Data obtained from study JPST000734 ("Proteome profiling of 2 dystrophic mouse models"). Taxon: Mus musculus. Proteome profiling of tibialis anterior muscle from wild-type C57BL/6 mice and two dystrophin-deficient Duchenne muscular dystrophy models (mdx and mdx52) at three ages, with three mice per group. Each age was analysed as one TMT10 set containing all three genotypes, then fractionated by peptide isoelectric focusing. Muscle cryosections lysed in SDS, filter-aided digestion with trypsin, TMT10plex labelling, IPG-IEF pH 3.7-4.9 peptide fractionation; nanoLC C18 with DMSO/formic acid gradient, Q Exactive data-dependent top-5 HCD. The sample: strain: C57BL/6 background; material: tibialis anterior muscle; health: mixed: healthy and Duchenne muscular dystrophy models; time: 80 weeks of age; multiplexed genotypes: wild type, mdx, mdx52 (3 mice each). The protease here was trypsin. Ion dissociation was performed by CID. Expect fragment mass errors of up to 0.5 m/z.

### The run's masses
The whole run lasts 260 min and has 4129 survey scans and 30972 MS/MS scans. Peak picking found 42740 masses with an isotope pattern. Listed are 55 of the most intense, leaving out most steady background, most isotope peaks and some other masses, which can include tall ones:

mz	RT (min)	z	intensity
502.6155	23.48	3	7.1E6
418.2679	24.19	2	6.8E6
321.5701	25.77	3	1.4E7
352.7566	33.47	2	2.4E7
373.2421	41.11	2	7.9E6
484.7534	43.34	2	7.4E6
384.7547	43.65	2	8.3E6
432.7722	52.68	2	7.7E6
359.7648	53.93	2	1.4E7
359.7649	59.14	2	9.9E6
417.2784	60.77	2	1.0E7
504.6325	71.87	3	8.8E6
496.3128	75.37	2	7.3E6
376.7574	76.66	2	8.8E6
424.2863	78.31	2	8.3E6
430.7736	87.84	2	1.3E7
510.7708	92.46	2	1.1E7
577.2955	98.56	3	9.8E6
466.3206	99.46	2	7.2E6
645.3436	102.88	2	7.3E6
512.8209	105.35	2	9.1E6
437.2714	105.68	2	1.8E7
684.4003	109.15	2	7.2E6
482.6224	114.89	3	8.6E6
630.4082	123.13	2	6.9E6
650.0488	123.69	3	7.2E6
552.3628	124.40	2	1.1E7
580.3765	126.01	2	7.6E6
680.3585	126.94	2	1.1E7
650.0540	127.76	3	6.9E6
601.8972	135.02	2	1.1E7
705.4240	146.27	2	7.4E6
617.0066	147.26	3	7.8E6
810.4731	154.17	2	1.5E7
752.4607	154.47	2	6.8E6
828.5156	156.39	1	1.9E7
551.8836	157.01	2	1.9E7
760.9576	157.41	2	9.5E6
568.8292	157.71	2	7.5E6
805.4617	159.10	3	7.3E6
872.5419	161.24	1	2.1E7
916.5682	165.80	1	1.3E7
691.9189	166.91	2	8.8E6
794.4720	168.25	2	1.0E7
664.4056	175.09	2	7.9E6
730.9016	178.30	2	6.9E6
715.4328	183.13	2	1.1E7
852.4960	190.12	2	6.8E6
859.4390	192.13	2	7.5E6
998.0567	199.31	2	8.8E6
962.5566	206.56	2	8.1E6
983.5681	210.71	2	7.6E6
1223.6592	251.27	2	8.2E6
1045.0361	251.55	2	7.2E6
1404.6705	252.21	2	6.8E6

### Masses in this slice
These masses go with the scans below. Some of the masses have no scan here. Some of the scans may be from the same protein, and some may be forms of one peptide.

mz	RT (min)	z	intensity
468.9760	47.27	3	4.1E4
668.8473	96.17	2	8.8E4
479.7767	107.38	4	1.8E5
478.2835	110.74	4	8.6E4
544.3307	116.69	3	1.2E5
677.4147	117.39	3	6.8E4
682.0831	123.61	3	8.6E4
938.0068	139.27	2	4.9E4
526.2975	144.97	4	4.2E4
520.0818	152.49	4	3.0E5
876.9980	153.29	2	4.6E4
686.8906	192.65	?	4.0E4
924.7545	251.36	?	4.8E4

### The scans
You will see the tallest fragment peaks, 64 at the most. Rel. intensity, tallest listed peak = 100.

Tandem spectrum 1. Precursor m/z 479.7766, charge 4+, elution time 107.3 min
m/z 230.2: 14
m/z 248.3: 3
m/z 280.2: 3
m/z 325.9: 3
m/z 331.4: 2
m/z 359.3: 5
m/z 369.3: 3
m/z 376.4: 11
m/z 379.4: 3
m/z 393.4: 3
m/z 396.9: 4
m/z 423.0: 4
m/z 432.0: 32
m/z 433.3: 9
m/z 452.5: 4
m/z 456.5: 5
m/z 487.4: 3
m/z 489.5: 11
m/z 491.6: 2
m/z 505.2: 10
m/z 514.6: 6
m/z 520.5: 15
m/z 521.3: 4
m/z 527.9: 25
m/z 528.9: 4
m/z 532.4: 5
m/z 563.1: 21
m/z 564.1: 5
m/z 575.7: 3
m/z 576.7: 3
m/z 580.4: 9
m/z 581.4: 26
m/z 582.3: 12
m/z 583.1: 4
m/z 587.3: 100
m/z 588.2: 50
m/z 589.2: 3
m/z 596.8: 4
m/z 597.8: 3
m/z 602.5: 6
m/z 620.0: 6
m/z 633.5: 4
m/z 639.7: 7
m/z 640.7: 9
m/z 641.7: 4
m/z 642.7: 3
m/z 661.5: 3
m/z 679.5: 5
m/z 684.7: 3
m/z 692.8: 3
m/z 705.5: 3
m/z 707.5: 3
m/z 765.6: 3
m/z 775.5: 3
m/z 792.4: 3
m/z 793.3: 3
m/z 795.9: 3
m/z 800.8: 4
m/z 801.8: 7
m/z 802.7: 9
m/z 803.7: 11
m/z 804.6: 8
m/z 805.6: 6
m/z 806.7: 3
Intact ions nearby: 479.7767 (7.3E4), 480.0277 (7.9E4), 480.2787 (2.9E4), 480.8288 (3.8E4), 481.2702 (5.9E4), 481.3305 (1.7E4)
Interpretation: [+229.1629]-YRENFDK[+229.1629]EK[+229.1629] [confident, 99%]
Protein: Nebulin (Neb, A0A571BF58)
Assignments:
432.0,y3++
527.9,b6++
563.1,y5++
489.5,y4++
376.4,y1
505.2,y2
792.4,b4
393.4,b1

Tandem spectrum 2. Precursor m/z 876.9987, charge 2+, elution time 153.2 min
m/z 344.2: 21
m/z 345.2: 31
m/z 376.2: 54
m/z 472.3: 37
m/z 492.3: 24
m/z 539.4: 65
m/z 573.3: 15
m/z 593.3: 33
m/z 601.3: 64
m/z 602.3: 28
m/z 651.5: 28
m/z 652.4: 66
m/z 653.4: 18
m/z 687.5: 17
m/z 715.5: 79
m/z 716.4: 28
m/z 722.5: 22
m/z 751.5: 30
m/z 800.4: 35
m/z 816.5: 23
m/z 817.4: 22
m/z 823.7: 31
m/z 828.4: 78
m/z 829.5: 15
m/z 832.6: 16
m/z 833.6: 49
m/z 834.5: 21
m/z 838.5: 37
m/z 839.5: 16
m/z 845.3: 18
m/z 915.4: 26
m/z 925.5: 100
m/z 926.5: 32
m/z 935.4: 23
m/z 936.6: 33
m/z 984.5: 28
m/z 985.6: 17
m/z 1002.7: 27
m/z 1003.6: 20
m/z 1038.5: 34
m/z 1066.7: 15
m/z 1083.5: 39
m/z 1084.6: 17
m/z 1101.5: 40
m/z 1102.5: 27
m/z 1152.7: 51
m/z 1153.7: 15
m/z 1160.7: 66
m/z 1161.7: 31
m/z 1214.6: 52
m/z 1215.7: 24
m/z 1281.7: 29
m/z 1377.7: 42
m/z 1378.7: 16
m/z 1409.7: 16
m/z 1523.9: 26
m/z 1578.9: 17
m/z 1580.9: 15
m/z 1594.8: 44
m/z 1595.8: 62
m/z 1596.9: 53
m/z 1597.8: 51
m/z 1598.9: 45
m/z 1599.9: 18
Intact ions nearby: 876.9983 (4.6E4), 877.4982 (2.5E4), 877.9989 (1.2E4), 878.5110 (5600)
Interpretation: [+229.1629]-NQENISSVLYK[+229.1629] [tentative, 50%]; alternatively [+229.1629]-NQENLSSVLYK[+229.1629] [tentative, 50%]
Protein: Nebulin (Neb, A0A571BF58)
Assignments (top candidate):
925.5,y6
715.5,b4
828.4,b5
652.4,y3
539.4,y2
601.3,b3
376.2,y1
1214.6,b9
1152.7,y8
1377.7,b10
1101.5,b8
472.3,b2
838.5,y5
1038.5,y7
926.5,y6 iso1
751.5,y4
1281.7,y9
602.3,b3 iso1
716.4,b4 iso1
984.5,b7-H2O
1102.5,b8 iso1
915.4,b6
1215.7,b9 iso1
344.2,b1
653.4,y3 iso1
985.6,b7-H2O iso1
1378.7,b10 iso1
1409.7,y10
839.5,y5 iso1
573.3,a3
1153.7,y8 iso1
829.5,b5 iso1

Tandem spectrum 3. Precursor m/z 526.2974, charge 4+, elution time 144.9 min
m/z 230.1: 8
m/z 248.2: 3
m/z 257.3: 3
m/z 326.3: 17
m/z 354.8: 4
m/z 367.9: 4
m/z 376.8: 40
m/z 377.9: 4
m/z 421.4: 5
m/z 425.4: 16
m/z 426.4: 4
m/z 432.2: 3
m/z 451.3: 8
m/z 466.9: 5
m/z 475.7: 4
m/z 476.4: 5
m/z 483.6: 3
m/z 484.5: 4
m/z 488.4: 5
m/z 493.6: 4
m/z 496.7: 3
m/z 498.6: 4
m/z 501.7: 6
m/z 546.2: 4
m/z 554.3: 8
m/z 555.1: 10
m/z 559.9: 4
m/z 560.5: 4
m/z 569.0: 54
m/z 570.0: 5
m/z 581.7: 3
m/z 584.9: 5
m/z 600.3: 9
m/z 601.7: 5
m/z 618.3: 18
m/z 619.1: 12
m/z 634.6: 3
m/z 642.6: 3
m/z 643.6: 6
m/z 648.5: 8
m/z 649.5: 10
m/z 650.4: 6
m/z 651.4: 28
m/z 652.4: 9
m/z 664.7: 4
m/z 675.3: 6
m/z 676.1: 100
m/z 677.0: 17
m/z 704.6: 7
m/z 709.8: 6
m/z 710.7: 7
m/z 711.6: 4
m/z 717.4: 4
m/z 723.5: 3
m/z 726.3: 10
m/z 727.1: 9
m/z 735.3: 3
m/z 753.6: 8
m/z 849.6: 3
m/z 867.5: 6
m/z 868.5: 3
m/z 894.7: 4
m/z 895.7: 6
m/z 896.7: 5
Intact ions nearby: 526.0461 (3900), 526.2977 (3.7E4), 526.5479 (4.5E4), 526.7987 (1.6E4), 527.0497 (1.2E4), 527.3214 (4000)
Interpretation: [+229.1629]-DK[+229.1629]FTSVVDTPEHLR [confident, 99%]
Protein: Nebulin (Neb, A0A571BF58)
Assignments:
676.1,b8++
569.0,b6++
376.8,y6++
651.4,y5
618.3,b7++ or y11-H2O++
326.3,y5++
726.3,b9++
652.4,y5 iso1
554.3,y4
867.5,y7
849.6,b3
868.5,y7 iso1

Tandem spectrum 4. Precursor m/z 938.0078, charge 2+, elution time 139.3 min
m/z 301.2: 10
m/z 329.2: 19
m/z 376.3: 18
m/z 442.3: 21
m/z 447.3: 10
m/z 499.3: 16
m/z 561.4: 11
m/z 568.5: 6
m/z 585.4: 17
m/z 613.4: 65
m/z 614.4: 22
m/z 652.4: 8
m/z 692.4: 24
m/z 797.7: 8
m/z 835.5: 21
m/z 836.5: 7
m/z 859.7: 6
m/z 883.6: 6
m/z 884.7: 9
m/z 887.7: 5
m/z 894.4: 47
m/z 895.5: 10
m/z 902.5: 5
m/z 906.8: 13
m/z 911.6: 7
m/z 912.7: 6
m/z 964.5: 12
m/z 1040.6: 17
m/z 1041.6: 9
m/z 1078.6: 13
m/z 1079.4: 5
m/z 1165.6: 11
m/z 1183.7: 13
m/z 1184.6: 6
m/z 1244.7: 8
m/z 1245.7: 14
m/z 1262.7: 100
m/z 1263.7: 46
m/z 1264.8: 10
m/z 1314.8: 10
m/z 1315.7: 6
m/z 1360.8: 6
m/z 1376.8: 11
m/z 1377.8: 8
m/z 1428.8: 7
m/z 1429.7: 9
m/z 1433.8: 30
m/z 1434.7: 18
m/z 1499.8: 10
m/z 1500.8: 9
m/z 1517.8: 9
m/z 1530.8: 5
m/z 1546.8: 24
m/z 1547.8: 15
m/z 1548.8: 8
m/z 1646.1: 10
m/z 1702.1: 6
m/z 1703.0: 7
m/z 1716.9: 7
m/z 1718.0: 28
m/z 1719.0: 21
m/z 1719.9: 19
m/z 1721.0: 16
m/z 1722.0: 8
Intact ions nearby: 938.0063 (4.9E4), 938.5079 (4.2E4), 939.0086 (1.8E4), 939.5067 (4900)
Interpretation: [+229.1629]-VLGNPSNEE[+14.0157]MNAK[+229.1629] [fairly confident, 90%]
Protein: Myosin light chain 1/3, skeletal muscle isoform (Myl1, P05977)
Assignments:
1262.7,y9
613.4,b4
894.4,b7-NH3
1263.7,y9 iso1
1433.8,y11
1546.8,y12
692.4,y4 or b5-H2O
614.4,b4 iso1
835.5,y5
442.3,b2
329.2,b1
1434.7,y11 iso1
376.3,y1
585.4,a4
1040.6,b8
499.3,b3
1547.8,y12 iso1
1245.7,y9-NH3
1078.6,y7
1183.7,b9
964.5,y6
561.4,y3
1165.6,y8
1376.8,y10
301.2,a1
447.3,y2
895.5,b7-NH3 iso1
1314.8,b10
1499.8,b12
1500.8,b12 iso1
1041.6,b8 iso1
1244.7,y9-H2O
1377.8,y10 iso1
911.6,b7
836.5,y5 iso1
1428.8,b11
883.6,a7
1315.7,b10 iso1
1184.6,b9 iso1
1079.4,y7 iso1

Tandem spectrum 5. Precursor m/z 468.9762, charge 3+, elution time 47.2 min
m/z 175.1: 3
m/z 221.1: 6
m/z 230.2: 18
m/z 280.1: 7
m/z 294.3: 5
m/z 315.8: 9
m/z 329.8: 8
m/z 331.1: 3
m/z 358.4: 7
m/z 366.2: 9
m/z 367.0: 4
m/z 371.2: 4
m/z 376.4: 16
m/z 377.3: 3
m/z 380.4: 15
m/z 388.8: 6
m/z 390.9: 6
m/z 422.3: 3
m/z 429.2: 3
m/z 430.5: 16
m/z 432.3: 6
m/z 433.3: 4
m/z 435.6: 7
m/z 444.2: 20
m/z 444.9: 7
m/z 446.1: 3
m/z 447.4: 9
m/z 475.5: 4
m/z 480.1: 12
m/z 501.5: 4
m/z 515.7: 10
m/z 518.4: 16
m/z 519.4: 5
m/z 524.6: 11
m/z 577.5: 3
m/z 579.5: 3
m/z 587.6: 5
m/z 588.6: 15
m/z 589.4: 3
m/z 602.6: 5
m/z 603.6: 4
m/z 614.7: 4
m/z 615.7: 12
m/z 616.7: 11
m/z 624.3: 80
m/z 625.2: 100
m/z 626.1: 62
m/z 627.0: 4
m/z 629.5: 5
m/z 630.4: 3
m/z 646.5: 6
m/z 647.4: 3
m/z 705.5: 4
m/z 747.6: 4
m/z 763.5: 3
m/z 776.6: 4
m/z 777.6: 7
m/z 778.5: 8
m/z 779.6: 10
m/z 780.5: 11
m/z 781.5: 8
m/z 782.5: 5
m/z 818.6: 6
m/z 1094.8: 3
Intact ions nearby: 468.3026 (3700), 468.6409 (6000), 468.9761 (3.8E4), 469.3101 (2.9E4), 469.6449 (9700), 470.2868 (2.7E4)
Interpretation: [+229.1629]-K[+229.1629]ATQAAK[+229.1629] [confident, 99%]
Protein: Nebulin (Neb, A0A571BF58)
Assignments:
444.2,b4++
518.4,y3
430.5,y2-NH3
376.4,y1
380.4,b3++
480.1,b5++
515.7,b6++
447.4,y2
358.4,y1-H2O
818.6,y6
646.5,y4
587.6,b1
519.4,y3 iso1
747.6,y5
377.3,y1 iso1

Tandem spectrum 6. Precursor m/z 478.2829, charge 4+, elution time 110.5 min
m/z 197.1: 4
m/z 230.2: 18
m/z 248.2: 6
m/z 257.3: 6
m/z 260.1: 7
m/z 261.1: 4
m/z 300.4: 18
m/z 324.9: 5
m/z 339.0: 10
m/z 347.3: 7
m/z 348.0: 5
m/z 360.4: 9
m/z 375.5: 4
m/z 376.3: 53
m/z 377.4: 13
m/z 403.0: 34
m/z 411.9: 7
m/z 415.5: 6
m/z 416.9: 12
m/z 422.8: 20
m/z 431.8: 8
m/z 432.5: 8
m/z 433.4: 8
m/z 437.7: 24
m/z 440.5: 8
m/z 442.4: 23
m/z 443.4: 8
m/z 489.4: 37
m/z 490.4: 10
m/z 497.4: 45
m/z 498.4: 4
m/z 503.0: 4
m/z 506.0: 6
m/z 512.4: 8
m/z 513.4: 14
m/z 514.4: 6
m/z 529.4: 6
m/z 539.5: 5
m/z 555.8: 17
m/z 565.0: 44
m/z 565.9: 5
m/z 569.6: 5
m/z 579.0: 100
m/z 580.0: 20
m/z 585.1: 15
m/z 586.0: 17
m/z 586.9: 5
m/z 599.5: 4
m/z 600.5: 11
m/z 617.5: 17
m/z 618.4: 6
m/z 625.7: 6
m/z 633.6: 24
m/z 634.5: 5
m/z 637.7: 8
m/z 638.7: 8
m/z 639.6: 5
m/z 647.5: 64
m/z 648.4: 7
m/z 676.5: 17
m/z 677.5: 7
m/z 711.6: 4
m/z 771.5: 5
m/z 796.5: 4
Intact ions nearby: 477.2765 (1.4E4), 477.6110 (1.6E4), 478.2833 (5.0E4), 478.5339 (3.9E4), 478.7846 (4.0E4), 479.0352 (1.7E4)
Interpretation: [+229.1629]-YK[+229.1629]ENYHQIK[+229.1629] [confident, 99%]
Protein: Nebulin (Neb, A0A571BF58)
Assignments:
579.0,b5++
647.5,b6++
376.3,y1
497.4,b4++
489.4,y2
617.5,y3
377.4,y1 iso1
600.5,y3-NH3
490.4,y2 iso1
440.5,b3++
618.4,y3 iso1

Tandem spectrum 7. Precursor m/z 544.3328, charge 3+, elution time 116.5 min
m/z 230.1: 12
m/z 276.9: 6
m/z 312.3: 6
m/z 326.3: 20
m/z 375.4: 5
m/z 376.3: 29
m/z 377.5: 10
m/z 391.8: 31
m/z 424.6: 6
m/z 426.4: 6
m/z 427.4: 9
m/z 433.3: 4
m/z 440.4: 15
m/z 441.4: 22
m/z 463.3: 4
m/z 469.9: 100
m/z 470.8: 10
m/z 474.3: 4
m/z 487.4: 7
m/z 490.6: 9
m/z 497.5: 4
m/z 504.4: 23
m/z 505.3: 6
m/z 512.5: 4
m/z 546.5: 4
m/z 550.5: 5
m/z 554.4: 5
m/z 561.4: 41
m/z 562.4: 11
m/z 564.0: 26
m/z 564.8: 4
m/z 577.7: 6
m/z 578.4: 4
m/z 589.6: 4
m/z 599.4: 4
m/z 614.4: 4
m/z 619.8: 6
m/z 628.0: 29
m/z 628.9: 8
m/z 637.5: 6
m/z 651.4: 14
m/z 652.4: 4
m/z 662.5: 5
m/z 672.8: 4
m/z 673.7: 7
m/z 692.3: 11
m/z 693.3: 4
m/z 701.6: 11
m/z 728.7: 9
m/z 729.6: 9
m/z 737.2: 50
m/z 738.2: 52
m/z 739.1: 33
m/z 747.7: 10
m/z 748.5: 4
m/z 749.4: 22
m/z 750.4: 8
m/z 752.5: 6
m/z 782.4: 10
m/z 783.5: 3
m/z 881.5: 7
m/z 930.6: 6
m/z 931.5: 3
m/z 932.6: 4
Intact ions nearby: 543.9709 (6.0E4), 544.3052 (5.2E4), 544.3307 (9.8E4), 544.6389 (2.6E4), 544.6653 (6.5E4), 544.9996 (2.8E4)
Interpretation: [+229.1629]-YK[+229.1629]ETFQK[+229.1629] [confident, 99%]
Protein: Nebulin (Neb, A0A571BF58)
Assignments:
376.3,y1
504.4,y2
441.4,y5++
326.3,y3++
440.4,b3++
651.4,y3
881.5,y5
505.3,y2 iso1
752.5,y4
652.4,y3 iso1

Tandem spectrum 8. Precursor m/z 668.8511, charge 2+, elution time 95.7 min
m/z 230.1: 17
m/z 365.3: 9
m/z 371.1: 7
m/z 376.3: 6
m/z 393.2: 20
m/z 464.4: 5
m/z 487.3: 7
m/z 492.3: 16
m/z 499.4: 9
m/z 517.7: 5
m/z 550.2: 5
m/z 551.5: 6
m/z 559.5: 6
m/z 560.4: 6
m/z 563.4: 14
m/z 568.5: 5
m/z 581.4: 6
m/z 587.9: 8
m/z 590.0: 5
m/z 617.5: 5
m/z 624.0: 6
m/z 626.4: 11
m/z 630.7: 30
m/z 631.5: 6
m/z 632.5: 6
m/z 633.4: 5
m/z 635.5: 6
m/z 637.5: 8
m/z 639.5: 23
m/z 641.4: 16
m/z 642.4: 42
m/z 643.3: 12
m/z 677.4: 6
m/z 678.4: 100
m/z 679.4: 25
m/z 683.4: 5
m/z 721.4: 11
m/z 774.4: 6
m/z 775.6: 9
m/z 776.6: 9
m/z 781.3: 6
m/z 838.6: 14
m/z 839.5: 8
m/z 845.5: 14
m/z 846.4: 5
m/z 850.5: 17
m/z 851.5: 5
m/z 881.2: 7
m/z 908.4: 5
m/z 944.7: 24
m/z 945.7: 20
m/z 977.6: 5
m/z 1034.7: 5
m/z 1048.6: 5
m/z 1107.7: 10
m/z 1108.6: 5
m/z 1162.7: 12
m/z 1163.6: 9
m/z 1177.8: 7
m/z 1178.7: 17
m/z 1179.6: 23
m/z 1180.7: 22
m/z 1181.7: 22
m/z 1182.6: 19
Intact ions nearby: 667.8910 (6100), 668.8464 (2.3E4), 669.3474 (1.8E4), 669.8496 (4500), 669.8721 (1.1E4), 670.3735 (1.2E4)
Interpretation: [+229.1629]-YVADC[+57.0215]PINR [confident, 99%]
Protein: Nebulin (Neb, A0A571BF58)
Assignments:
678.4,b4
642.4,y5-NH3
679.4,b4 iso1
944.7,y8
393.2,b1
492.3,b2
845.5,y7
838.6,b5
563.4,b3
1162.7,b8
643.3,y5-NH3 iso1
499.4,y4
1163.6,b8 iso1
365.3,a1
839.5,b5 iso1
774.4,y6
1048.6,b7
464.4,a2
846.4,y7 iso1

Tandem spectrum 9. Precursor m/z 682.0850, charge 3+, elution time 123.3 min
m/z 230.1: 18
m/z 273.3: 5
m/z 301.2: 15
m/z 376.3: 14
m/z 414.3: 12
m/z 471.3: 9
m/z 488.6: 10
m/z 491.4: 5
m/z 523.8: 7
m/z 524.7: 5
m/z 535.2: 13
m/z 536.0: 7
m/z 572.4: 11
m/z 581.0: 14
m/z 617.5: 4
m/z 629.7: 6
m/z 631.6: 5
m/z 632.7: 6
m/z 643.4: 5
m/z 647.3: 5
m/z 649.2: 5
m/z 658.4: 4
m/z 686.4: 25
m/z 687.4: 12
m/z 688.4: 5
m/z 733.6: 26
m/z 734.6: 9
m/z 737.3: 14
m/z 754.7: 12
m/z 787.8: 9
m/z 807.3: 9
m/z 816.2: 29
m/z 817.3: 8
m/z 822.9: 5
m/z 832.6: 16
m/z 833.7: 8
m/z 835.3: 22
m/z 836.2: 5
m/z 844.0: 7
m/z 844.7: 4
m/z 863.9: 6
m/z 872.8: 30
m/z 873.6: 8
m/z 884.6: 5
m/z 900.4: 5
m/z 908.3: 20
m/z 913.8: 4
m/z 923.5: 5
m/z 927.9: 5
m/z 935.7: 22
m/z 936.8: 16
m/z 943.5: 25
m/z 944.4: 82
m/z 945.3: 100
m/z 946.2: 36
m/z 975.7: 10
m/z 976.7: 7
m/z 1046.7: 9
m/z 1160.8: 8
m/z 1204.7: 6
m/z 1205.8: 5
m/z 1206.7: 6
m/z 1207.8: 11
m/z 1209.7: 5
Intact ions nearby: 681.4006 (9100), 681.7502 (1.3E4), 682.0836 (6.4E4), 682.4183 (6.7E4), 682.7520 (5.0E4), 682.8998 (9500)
Interpretation: [+229.1629]-ALGTNPTNAE[+14.0157]VK[+229.1629]K[+229.1629] [fairly confident, 90%]
Protein: Myosin light chain 1/3, skeletal muscle isoform (Myl1, P05977)
Assignments:
872.8,y12++
816.2,y11++
733.6,y2
686.4,b5
835.3,b12++
832.6,y3
301.2,b1
376.3,y1
737.3,y9++
581.0,y6++
535.2,b9++
687.4,b5 iso1
414.3,b2
572.4,b4
975.7,y4
488.6,y4++
787.8,y10++
734.6,y2 iso1
471.3,b3
1046.7,y5
1160.8,y6
833.7,y3 iso1
976.7,y4 iso1
273.3,a1
884.6,b7
631.6,y7++
658.4,a5

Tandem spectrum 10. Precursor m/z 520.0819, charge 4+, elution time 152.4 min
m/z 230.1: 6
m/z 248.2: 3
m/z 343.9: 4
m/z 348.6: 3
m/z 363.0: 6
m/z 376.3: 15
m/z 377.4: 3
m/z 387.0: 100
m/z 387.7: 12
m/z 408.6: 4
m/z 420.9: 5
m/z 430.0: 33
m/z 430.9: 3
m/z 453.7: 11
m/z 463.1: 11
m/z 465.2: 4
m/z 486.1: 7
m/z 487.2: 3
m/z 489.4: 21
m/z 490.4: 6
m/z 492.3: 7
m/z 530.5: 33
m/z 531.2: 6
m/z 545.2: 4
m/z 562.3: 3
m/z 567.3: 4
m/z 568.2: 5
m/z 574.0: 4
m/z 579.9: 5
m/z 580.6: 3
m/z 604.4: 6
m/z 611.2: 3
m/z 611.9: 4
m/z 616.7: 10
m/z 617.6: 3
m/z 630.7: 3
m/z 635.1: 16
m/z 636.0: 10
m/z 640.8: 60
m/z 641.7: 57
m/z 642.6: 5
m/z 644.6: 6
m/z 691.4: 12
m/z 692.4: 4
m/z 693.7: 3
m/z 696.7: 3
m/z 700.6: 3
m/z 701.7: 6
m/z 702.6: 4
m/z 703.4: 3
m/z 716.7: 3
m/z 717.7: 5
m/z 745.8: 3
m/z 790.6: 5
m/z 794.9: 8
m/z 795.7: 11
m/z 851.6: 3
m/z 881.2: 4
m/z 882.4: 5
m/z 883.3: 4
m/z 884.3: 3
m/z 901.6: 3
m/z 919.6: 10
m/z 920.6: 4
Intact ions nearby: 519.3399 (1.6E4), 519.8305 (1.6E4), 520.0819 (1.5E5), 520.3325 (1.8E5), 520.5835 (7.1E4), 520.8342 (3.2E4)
Interpretation: [+229.1629]-K[+229.1629]VK[+229.1629]DEVSDLK[+229.1629] [confident, 99%]
Protein: Nebulin (Neb, A0A571BF58)
Assignments:
430.0,b5+++
530.5,b8+++
489.4,y2
376.3,y1
691.4,y4
463.1,b6+++
919.6,y6
490.4,y2 iso1
604.4,y3
790.6,y5
920.6,y6 iso1
692.4,y4 iso1
851.6,b9++
377.4,y1 iso1

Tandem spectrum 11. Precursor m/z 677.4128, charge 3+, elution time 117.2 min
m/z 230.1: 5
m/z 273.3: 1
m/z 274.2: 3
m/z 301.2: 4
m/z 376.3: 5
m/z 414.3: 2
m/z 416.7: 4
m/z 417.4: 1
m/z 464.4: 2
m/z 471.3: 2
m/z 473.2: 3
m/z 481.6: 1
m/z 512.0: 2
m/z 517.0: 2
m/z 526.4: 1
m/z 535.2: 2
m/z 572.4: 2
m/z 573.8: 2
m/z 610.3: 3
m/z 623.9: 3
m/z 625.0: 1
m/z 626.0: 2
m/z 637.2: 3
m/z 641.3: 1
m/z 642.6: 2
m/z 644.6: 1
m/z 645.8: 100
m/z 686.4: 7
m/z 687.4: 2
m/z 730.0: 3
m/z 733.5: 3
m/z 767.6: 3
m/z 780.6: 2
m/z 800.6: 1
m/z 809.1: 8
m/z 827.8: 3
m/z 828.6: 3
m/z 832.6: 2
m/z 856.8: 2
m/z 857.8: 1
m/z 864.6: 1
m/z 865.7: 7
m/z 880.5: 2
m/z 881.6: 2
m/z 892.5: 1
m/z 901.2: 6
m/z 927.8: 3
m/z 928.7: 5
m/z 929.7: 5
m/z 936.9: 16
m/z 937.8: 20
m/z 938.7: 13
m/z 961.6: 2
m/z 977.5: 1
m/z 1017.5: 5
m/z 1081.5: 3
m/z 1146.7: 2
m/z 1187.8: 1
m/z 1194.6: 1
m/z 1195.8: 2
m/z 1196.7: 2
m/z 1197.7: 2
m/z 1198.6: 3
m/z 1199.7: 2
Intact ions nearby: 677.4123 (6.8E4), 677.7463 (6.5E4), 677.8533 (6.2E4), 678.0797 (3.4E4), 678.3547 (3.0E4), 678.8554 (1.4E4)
Compared with scan 9, the neutral mass is about 14.02 Da lighter. The peaks in common include that scan's b1, b2, b4, b5, y1, y2 and y3. Moved by the same mass, divided by the ion's charge: scan 9's y4 to 961.6, y6++ to 573.8, y9++ to 730.0, y11++ to 809.1, y12++ to 865.7.
Interpretation: [+229.1629]-ALGTNPTNAEVK[+229.1629]K[+229.1629] [confident, 99%]
Protein: Myosin light chain 1/3, skeletal muscle isoform (Myl1, P05977)
Assignments:
809.1,y11++
865.7,y12++
686.4,b5
376.3,y1
301.2,b1
730.0,y9++
733.5,y2
1198.6,b10
517.0,y5++
832.6,y3
414.3,b2
961.6,y4
573.8,y6++
572.4,b4
687.4,b5 iso1
1199.7,b10 iso1

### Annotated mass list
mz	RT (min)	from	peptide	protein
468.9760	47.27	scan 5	[+229.1629]-K[+229.1629]ATQAAK[+229.1629]	Neb
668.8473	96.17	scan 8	[+229.1629]-YVADC[+57.0215]PINR	Neb
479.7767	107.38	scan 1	[+229.1629]-YRENFDK[+229.1629]EK[+229.1629]	Neb
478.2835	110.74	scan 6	[+229.1629]-YK[+229.1629]ENYHQIK[+229.1629]	Neb
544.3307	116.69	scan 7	[+229.1629]-YK[+229.1629]ETFQK[+229.1629]	Neb
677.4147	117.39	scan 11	[+229.1629]-ALGTNPTNAEVK[+229.1629]K[+229.1629]	Myl1
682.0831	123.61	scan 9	[+229.1629]-ALGTNPTNAE[+14.0157]VK[+229.1629]K[+229.1629]	Myl1
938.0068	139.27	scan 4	[+229.1629]-VLGNPSNEE[+14.0157]MNAK[+229.1629]	Myl1
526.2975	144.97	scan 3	[+229.1629]-DK[+229.1629]FTSVVDTPEHLR	Neb
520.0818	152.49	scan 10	[+229.1629]-K[+229.1629]VK[+229.1629]DEVSDLK[+229.1629]	Neb
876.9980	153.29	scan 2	[+229.1629]-NQENISSVLYK[+229.1629] (I or L uncertain)	Neb
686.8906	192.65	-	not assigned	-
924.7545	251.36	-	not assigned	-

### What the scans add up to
- Scans 1, 2, 3, 5, 6, 7, 8 and 10: 8 peptides of Nebulin (Neb, A0A571BF58). These scans cover residues 5393-5401, 5990-5996, 6108-6116, 6209-6222, 6261-6270, 6506-6512, 6554-6562 and 7121-7131 of its 7523 residues.
- Scans 4, 9 and 11: 2 peptides of Myosin light chain 1/3, skeletal muscle isoform (Myl1, P05977). These scans cover residues 75-100 of its 188 residues.